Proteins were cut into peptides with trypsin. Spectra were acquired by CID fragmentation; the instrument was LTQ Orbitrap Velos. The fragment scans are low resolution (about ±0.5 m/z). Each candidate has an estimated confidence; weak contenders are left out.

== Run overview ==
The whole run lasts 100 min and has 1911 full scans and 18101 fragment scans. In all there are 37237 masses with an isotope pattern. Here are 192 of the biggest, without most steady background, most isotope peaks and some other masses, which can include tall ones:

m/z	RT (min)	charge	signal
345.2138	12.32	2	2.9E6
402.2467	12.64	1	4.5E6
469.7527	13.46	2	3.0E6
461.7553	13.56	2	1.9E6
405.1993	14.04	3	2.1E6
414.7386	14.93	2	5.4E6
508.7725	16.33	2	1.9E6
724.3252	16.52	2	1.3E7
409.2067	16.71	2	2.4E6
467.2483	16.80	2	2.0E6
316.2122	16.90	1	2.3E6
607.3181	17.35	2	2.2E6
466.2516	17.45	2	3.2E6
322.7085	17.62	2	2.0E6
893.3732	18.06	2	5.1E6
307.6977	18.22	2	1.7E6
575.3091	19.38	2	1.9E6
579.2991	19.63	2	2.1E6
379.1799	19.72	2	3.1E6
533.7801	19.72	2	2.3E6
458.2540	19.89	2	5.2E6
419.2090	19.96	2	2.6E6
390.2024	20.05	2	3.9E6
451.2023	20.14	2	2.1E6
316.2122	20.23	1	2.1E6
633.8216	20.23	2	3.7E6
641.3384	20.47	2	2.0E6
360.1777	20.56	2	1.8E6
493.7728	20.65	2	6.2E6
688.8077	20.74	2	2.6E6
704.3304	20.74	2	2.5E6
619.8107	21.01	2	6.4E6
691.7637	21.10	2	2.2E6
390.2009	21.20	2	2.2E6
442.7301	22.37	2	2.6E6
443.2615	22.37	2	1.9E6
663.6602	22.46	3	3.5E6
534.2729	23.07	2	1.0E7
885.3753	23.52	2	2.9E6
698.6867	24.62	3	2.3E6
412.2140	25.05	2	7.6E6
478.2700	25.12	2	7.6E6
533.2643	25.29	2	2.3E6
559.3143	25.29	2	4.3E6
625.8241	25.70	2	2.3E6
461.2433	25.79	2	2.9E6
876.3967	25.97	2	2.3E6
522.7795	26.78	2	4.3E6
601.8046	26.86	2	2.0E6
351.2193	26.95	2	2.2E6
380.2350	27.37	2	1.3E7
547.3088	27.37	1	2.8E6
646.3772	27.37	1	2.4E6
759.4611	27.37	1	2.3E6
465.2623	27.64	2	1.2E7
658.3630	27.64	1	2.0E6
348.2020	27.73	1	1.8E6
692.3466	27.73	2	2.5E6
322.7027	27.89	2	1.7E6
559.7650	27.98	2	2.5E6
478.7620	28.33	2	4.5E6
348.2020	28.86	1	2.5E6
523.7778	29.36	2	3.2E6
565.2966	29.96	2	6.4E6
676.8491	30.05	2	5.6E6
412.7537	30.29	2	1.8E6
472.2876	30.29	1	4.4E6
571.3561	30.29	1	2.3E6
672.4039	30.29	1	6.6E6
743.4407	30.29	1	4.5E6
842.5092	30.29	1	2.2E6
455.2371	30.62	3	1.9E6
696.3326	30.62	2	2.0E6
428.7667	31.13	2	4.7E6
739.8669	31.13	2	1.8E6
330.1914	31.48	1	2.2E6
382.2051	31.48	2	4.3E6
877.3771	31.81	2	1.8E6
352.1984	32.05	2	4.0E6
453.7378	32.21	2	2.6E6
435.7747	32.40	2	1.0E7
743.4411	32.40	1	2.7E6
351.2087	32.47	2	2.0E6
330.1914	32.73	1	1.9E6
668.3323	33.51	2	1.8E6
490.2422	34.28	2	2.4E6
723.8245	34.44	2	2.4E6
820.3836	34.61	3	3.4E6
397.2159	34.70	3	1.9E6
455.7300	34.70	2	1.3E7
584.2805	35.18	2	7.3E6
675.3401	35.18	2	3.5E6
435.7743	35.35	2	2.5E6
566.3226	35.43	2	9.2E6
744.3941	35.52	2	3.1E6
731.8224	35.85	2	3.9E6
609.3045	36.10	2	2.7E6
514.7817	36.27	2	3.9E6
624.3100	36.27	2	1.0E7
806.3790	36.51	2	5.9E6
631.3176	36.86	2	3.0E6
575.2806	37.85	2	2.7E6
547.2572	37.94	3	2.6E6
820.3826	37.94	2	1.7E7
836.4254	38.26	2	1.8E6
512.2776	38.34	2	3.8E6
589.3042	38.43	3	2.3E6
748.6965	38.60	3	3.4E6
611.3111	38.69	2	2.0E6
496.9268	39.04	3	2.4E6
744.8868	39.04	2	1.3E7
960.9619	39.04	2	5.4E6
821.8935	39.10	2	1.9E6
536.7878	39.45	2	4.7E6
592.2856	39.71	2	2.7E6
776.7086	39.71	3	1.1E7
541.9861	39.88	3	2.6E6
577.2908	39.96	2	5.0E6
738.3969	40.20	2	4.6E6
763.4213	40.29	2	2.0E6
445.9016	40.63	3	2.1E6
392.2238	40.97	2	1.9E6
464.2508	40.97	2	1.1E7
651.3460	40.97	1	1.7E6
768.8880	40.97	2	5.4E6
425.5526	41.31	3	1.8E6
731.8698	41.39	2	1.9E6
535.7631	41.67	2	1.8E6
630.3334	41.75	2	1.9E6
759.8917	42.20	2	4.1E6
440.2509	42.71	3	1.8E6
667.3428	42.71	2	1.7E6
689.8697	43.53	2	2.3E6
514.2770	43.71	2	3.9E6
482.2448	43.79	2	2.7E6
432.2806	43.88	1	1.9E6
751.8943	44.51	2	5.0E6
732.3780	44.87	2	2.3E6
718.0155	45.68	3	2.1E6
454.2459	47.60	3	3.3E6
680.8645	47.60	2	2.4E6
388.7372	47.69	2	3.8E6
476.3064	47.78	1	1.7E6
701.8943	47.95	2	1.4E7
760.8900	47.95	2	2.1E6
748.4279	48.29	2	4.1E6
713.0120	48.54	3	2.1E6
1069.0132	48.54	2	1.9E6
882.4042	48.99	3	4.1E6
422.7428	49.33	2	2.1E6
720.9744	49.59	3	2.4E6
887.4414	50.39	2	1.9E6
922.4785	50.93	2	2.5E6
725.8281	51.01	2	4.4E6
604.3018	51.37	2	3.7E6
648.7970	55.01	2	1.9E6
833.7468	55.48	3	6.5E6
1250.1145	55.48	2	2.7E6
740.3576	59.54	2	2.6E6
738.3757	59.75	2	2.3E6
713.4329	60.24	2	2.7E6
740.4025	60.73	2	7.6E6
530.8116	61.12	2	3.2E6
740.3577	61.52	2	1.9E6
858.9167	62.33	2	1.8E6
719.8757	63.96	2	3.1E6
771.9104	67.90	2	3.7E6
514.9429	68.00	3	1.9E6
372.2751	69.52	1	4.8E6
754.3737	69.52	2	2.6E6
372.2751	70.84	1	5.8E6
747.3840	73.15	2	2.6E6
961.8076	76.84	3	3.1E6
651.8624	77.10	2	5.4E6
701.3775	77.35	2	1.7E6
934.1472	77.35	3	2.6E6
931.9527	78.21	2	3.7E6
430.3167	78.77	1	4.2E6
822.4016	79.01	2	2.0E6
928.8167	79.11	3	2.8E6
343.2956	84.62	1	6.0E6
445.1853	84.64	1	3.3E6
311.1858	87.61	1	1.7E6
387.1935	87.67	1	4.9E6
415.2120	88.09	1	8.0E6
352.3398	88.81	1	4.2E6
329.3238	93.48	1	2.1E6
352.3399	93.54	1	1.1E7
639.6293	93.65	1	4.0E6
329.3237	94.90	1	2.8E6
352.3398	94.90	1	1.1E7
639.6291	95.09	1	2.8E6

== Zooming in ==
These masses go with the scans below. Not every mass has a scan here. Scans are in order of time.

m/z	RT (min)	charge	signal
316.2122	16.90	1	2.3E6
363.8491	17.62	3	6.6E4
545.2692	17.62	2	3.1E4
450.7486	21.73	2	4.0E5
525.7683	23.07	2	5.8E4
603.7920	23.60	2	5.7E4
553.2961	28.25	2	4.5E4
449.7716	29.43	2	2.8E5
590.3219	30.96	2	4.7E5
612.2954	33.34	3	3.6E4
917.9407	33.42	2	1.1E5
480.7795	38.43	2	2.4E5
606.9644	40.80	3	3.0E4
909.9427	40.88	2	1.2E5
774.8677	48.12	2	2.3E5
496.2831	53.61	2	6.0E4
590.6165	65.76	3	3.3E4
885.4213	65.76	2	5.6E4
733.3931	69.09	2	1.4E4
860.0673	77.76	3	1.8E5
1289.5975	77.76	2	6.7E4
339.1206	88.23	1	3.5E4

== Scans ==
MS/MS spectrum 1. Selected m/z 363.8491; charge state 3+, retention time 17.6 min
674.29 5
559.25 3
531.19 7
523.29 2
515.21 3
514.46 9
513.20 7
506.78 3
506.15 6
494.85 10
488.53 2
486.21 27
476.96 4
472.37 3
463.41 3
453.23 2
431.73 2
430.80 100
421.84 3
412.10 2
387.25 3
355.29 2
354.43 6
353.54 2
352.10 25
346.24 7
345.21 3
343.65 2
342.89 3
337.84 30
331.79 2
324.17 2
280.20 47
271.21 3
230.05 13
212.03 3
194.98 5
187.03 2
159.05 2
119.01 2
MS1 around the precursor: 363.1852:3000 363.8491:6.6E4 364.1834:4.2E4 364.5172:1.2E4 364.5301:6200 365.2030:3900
Assigned peaks:
- y3, 412.10
- y4, 559.25
- y4++, 280.20
- y5, 674.29
- y5++, 337.84
- y6++, 387.25
- y7++, 430.80
- y8++, 494.85
- b2, 230.05
- b5, 531.19
- b8++, 472.37
- b2-H2O, 212.03
- b5-H2O, 513.20
- y8-NH3++ or y8-H2O++, 486.21
Matches:
  TQSVDFQHK | confident

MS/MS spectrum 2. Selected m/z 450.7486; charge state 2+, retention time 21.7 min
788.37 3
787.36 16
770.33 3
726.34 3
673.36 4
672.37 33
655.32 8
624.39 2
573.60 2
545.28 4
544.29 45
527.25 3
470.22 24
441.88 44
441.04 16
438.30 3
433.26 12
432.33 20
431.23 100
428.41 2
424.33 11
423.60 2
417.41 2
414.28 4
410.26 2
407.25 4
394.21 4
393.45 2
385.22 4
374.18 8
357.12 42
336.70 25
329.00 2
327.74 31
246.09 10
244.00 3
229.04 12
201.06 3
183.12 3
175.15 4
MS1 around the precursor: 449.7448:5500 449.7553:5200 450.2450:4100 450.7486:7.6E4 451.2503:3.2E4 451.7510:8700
Assigned peaks:
- y1, 175.15
- y2, 246.09
- y3, 374.18
- y4, 431.23
- y5, 544.29
- y6, 672.37
- y6++, 336.70
- y7, 787.36
- y7++, 394.21
- b2, 229.04
- b3, 357.12
- b4, 470.22
- b6, 655.32
- b7, 726.34
- y7-NH3, 770.33
- a2, 201.06
- prec-H2O++, 441.88
- y4 isotope, 432.33
- y5 isotope, 545.28
- y6 isotope, 673.36
- y7 isotope, 788.37
Matches:
  IDQLGQAR | confident

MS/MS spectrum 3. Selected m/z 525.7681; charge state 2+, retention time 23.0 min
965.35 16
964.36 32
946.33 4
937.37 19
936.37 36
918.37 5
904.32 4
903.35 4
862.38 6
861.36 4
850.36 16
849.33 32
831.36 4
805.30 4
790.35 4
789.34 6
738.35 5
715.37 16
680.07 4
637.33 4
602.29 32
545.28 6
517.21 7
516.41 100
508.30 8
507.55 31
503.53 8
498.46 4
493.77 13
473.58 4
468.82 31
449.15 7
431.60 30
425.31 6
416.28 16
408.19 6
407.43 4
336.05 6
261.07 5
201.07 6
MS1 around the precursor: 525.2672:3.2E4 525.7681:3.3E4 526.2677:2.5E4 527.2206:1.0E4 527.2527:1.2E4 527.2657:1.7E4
Assigned peaks:
- y4, 416.28
- y5, 545.28
- y6, 602.29
- y7, 715.37
- y8, 862.38
- y8++, 431.60
- b3, 336.05
- b4, 449.15
- b8, 805.30
- y9-NH3, 946.33
- prec-H2O++, 516.41
Matches:
  STM(+15.99)IGEAVAR | confident

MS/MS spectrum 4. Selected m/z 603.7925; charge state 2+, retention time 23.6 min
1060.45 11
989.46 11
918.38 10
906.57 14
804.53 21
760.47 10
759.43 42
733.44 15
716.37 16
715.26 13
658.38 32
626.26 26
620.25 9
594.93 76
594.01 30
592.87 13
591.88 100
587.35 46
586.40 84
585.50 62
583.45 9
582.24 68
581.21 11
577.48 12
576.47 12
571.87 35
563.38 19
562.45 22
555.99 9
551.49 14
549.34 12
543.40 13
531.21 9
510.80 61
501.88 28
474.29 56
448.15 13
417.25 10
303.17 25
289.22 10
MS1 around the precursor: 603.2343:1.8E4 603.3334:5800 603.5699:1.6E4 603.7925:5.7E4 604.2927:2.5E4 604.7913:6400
Assigned peaks:
- y3, 289.22
- y4, 417.25
- y5, 474.29
- y6, 587.35
- y7, 658.38
- y8, 759.43
- y9, 906.57
- y10++, 510.80
- b4, 448.15
- b5, 549.34
- b6, 620.25
- b7, 733.44
- b9, 918.38
- b10, 989.46
- b11, 1060.45
- y10-H2O++, 501.88
- b5-H2O, 531.21
- b7-H2O, 715.26
- b7-NH3, 716.37
- prec-H2O++, 594.93
- y8 isotope, 760.47
Matches:
  DANM(+15.99)TALGQAAK | confident

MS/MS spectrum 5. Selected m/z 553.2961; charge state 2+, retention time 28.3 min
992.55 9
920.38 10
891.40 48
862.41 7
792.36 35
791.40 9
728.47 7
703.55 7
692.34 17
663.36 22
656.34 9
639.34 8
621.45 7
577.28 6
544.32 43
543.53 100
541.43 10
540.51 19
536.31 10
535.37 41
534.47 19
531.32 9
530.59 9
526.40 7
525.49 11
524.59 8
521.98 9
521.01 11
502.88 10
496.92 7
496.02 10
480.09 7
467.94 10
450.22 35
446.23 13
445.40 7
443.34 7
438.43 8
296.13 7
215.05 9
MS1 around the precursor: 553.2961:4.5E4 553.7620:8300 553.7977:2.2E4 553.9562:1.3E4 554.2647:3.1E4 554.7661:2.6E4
Assigned peaks:
- y4, 450.22
- y6, 663.36
- y7, 792.36
- y8, 891.40
- y8++, 446.23
- y9, 992.55
- b2, 215.05
- b4, 443.34
- b6, 656.34
- y5-H2O, 531.32
- b3-H2O, 296.13
- b6-NH3, 639.34
Matches:
  ITVENVSTSR | confident

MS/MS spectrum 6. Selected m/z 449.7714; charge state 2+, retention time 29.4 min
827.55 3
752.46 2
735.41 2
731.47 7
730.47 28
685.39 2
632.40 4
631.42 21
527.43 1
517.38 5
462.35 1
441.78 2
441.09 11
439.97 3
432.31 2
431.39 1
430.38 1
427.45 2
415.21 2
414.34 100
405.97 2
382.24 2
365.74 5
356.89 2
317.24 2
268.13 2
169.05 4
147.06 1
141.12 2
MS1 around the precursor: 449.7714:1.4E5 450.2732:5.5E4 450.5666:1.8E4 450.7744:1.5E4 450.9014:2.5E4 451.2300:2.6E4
Assigned peaks:
- y3, 317.24
- y5, 517.38
- y6, 631.42
- y7, 730.47
- y7++, 365.74
- y8, 827.55
- y8++, 414.34
- b2, 169.05
- b3, 268.13
- b4, 382.24
- b8, 752.46
- a2, 141.12
- prec-H2O++, 441.09
- y6 isotope, 632.40
- y7 isotope, 731.47
Matches:
  APVNSLGIK | confident

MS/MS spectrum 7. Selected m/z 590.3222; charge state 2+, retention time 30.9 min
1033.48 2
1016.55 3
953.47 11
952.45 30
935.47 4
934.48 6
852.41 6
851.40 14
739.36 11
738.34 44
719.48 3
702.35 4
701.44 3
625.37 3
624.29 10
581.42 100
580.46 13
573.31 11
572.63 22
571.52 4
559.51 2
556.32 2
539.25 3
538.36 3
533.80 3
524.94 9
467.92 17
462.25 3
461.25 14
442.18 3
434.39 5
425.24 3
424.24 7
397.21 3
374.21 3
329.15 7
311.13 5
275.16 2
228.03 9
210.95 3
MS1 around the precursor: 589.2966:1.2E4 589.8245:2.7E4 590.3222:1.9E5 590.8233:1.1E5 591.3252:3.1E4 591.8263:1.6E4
Assigned peaks:
- y2, 275.16
- y3, 374.21
- y4, 461.25
- y5, 624.29
- y6, 738.34
- y7, 851.40
- y8, 952.45
- y9++, 533.80
- b2, 228.03
- b3, 329.15
- b4, 442.18
- b5, 556.32
- b6, 719.48
- b9, 1033.48
- y8-H2O, 934.48
- y8-H2O++, 467.92
- y9-H2O++, 524.94
- b2-NH3, 210.95
- b3-H2O, 311.13
- b4-H2O, 424.24
- b5-H2O, 538.36
- b5-NH3, 539.25
- b6-H2O, 701.44
- b6-NH3, 702.35
- b9-NH3, 1016.55
- prec-H2O++, 581.42
- y4 isotope, 462.25
- y5 isotope, 625.37
- y6 isotope, 739.36
- y7 isotope, 852.41
- y8 isotope, 953.47
Matches:
  LNTINYSVQK | confident

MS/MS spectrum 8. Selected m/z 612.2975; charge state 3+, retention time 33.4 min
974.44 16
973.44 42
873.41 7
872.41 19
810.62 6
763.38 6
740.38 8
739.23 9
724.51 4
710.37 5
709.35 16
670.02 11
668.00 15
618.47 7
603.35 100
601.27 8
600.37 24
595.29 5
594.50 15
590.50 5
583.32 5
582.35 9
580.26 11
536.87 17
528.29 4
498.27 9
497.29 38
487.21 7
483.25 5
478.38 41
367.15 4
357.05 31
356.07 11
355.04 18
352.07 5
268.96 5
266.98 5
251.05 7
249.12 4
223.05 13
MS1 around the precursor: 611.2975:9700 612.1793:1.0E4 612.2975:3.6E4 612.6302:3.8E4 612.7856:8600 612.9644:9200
Assigned peaks:
- y5, 497.29
- y5++, 249.12
- y10++, 536.87
- y11++, 618.47
- y12++, 668.00
- y13++, 724.51
- y15++, 810.62
- b6, 600.37
- b7, 763.38
- b12++, 670.02
- b5-H2O, 483.25
- b6-H2O, 582.35
- b13-H2O++, 709.35
- y5 isotope, 498.27
- b6 isotope, 601.27
Matches:
  SQATLVYGQM(+15.99)NEPPGAR | probable

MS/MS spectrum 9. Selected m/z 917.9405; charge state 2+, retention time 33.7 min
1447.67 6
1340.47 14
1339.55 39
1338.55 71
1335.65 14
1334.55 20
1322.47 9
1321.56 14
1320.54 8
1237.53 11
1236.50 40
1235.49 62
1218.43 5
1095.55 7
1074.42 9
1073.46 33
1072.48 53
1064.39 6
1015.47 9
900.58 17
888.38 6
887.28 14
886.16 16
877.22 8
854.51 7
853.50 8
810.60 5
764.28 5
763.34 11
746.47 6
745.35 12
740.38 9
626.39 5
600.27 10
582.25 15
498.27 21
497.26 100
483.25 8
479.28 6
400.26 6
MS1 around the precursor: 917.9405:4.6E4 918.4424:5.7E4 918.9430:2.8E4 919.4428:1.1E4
Same neutral mass as scan 8, at another charge and at about the same time. Shared peaks include that scan's b6, b7, y5 and y15++.
Assigned peaks:
- y4, 400.26
- y5, 497.26
- y6, 626.39
- y7, 740.38
- y9, 1015.47
- y10, 1072.48
- y11, 1235.49
- y12, 1334.55
- y13, 1447.67
- y15++, 810.60
- b6, 600.27
- b7, 763.34
- b10, 1095.55
- b12, 1338.55
- y5-H2O, 479.28
- y11-NH3, 1218.43
- b5-H2O, 483.25
- b6-H2O, 582.25
- b7-H2O, 745.35
- b12-H2O, 1320.54
- b12-NH3, 1321.56
- y5 isotope, 498.27
- b7 isotope, 764.28
- y10 isotope, 1073.46
- y11 isotope, 1236.50
- b12-NH3 isotope, 1322.47
- y12 isotope, 1335.65
- b12 isotope, 1339.55
Matches:
  SQATLVYGQM(+15.99)NEPPGAR | confident

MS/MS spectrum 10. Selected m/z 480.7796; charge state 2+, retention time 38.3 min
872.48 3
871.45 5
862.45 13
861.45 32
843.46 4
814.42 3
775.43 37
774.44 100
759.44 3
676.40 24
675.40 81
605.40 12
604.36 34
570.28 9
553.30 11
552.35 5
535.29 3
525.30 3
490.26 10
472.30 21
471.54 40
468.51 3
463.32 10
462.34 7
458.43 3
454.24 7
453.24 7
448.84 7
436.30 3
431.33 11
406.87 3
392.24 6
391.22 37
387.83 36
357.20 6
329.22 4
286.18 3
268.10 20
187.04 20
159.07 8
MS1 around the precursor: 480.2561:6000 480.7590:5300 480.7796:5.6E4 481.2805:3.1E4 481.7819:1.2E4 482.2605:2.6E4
Assigned peaks:
- y3, 391.22
- y4, 490.26
- y5, 604.36
- y6, 675.40
- y7, 774.44
- y7++, 387.83
- y8, 861.45
- y8++, 431.33
- b2, 187.04
- b3, 286.18
- b4, 357.20
- b6, 570.28
- b8, 814.42
- y8-H2O, 843.46
- b3-H2O, 268.10
- b5-H2O, 453.24
- b5-NH3, 454.24
- b6-H2O, 552.35
- b6-NH3, 553.30
- a2, 159.07
- a4, 329.22
- prec-H2O++, 471.54
- y3 isotope, 392.24
- y5 isotope, 605.40
- y6 isotope, 676.40
- y7 isotope, 775.43
- y8 isotope, 862.45
Matches:
  VSVANVPFK | confident

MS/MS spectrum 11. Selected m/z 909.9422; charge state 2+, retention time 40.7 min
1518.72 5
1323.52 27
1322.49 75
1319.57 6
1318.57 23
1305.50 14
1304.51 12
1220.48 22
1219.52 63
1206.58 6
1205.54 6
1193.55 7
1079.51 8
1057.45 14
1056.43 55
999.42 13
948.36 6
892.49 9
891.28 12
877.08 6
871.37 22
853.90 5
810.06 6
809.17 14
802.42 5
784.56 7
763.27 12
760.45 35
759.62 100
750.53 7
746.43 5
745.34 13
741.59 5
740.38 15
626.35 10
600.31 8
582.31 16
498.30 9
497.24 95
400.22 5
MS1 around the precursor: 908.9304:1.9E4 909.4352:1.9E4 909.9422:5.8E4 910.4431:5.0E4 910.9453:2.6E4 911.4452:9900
Compared with scan 9, this peptide measures about 16.00 Da lighter. Shared peaks include scan 9's b6, b7, y4, y5, y6 and y7. Shifted by that mass: that scan's b10 to 1079.51, b12 to 1322.49, y9 to 999.42, y10 to 1056.43, y11 to 1219.52.
Assigned peaks:
- y4, 400.22
- y5, 497.24
- y6, 626.35
- y7, 740.38
- y8, 871.37
- y9, 999.42
- y10, 1056.43
- y11, 1219.52
- y12, 1318.57
- b6, 600.31
- b7, 763.27
- b9, 948.36
- b10, 1079.51
- b11, 1193.55
- b12, 1322.49
- b6-H2O, 582.31
- b7-H2O, 745.34
- b12-H2O, 1304.51
- b12-NH3, 1305.50
- y5 isotope, 498.30
- y10 isotope, 1057.45
- y11 isotope, 1220.48
- y12 isotope, 1319.57
- b12 isotope, 1323.52
Matches:
  SQATLVYGQMNEPPGAR | confident

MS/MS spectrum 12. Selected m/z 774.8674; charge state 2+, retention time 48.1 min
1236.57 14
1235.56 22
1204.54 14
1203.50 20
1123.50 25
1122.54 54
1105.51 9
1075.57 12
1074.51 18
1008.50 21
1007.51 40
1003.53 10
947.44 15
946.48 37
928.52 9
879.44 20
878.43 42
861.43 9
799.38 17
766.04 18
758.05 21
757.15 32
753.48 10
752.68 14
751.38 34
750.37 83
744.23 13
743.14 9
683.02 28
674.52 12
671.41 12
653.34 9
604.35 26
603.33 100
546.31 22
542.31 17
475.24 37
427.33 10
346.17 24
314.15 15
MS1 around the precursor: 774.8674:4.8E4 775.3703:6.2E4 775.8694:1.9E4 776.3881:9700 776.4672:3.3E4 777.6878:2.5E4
Assigned peaks:
- y3, 346.17
- y4, 475.24
- y5, 546.31
- y6, 603.33
- y7, 750.37
- y8, 878.43
- y9, 1007.51
- y10, 1122.54
- y11, 1235.56
- y12++, 683.02
- b3, 314.15
- b4, 427.33
- b5, 542.31
- b6, 671.41
- b7, 799.38
- b8, 946.48
- b9, 1003.53
- b10, 1074.51
- b11, 1203.50
- y8-NH3, 861.43
- y10-NH3, 1105.51
- b6-H2O, 653.34
- b8-H2O, 928.52
- prec-H2O++, 766.04
- y6 isotope, 604.35
- y7 isotope, 751.38
- y8 isotope, 879.44
- b8 isotope, 947.44
- y9 isotope, 1008.50
- b10 isotope, 1075.57
- y10 isotope, 1123.50
- b11 isotope, 1204.54
- y11 isotope, 1236.57
Matches:
  LAELDEQFGAEGNR | confident

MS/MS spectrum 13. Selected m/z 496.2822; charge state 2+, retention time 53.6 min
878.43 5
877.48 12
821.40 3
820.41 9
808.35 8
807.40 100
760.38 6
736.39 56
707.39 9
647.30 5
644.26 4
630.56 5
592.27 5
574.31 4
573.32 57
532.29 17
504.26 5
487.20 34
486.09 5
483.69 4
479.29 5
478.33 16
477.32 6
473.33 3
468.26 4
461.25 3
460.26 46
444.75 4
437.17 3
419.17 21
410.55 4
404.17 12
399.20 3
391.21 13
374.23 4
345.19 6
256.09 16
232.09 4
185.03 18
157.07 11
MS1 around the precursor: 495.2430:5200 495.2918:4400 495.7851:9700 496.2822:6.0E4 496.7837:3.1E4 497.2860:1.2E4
Assigned peaks:
- y2, 232.09
- y3, 345.19
- y4, 460.26
- y5, 573.32
- y6, 736.39
- y7, 807.40
- y7++, 404.17
- b2, 185.03
- b3, 256.09
- b4, 419.17
- b5, 532.29
- b6, 647.30
- b7, 760.38
- a4, 391.21
- a5, 504.26
- a2 or y1-H2O, 157.07
- prec-H2O++, 487.20
- y4 isotope, 461.25
- y5 isotope, 574.31
- y7 isotope, 808.35
Matches:
  ALAYLDLGR | confident

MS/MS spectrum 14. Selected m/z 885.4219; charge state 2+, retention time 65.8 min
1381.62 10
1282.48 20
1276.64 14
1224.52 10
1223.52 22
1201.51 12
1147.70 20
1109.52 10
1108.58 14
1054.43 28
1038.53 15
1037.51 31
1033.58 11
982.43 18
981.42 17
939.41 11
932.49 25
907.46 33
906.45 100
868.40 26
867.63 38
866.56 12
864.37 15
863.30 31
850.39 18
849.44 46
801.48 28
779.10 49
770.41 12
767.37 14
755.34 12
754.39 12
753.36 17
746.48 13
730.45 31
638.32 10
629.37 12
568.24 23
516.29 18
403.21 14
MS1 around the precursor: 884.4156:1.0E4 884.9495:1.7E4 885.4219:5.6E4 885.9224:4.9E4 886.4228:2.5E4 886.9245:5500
Assigned peaks:
- y5, 638.32
- y6, 767.37
- y8, 939.41
- y9, 1054.43
- y11, 1282.48
- y12, 1381.62
- y13++, 755.34
Matches:
  FIQVDIDATEFDSNR | confident

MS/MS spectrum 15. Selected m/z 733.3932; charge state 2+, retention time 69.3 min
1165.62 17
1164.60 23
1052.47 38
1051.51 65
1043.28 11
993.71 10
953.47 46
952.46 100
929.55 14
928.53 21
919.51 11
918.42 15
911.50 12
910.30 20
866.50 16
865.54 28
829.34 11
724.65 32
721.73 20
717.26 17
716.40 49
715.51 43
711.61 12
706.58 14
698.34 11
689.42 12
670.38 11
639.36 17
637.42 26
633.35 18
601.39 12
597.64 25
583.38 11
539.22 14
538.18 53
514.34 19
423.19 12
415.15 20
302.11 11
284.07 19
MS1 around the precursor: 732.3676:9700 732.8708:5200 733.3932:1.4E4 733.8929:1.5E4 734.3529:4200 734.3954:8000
Assigned peaks:
- y3, 423.19
- y4, 538.18
- y5, 637.42
- y7, 865.54
- y8, 952.46
- y9, 1051.51
- y10, 1164.60
- y11++, 639.36
- b3, 302.11
- b4, 415.15
- b5, 514.34
- b6, 601.39
- b7, 716.40
- b8, 829.34
- b9, 928.53
- b3-H2O, 284.07
- b6-H2O, 583.38
- b7-H2O, 698.34
- prec-H2O++, 724.65
- y4 isotope, 539.22
- b7 isotope, 717.26
- y7 isotope, 866.50
- b9 isotope, 929.55
- y8 isotope, 953.47
- y9 isotope, 1052.47
- y10 isotope, 1165.62
Matches:
  STIIVSDLVDFEK | confident

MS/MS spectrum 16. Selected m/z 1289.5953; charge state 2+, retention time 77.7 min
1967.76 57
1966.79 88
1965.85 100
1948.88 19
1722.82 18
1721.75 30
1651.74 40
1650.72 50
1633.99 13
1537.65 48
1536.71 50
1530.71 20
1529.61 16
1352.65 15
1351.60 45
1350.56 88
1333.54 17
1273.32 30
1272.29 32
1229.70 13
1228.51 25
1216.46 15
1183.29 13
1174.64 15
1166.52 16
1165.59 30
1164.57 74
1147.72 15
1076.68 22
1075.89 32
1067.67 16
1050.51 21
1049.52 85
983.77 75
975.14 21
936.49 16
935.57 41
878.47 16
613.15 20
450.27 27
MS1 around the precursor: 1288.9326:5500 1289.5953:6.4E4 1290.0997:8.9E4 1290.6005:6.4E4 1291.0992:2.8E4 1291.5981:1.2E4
Assigned peaks:
- y4, 450.27
- y8, 878.47
- y9, 935.57
- y10, 1049.52
- y11, 1164.57
- y12, 1350.56
- y13, 1536.71
- y14, 1650.72
- y15, 1721.75
- y17, 1965.85
- y17++, 983.77
- y19++, 1075.89
- y21++, 1183.29
- b6, 613.15
- b11, 1228.51
- b13, 1529.61
- y12-NH3, 1333.54
- y17-NH3, 1948.88
- y9 isotope, 936.49
- y10 isotope, 1050.51
- y11 isotope, 1165.59
- b11 isotope, 1229.70
- y12 isotope, 1351.60
- y13 isotope, 1537.65
- y14 isotope, 1651.74
- y15 isotope, 1722.82
- y17 isotope, 1966.79
Matches:
  NVVDGQPFANWWDNGSNQVAFGR | confident

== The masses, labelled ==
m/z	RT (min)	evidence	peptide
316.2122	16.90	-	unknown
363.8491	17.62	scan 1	TQSVDFQHK
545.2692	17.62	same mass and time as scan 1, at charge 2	TQSVDFQHK
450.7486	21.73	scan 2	IDQLGQAR
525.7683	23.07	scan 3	STM(+15.99)IGEAVAR
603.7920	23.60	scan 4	DANM(+15.99)TALGQAAK
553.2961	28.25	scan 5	ITVENVSTSR
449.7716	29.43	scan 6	APVNSLGIK
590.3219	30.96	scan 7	LNTINYSVQK
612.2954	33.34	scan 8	SQATLVYGQM(+15.99)NEPPGAR
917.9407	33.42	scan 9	SQATLVYGQM(+15.99)NEPPGAR
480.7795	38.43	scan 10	VSVANVPFK
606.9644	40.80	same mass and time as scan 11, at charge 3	SQATLVYGQMNEPPGAR
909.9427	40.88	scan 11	SQATLVYGQMNEPPGAR
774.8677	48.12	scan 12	LAELDEQFGAEGNR
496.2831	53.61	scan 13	ALAYLDLGR
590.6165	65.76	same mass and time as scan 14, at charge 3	FIQVDIDATEFDSNR
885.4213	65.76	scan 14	FIQVDIDATEFDSNR
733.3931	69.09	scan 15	STIIVSDLVDFEK
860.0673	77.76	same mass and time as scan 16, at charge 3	NVVDGQPFANWWDNGSNQVAFGR
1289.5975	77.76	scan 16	NVVDGQPFANWWDNGSNQVAFGR
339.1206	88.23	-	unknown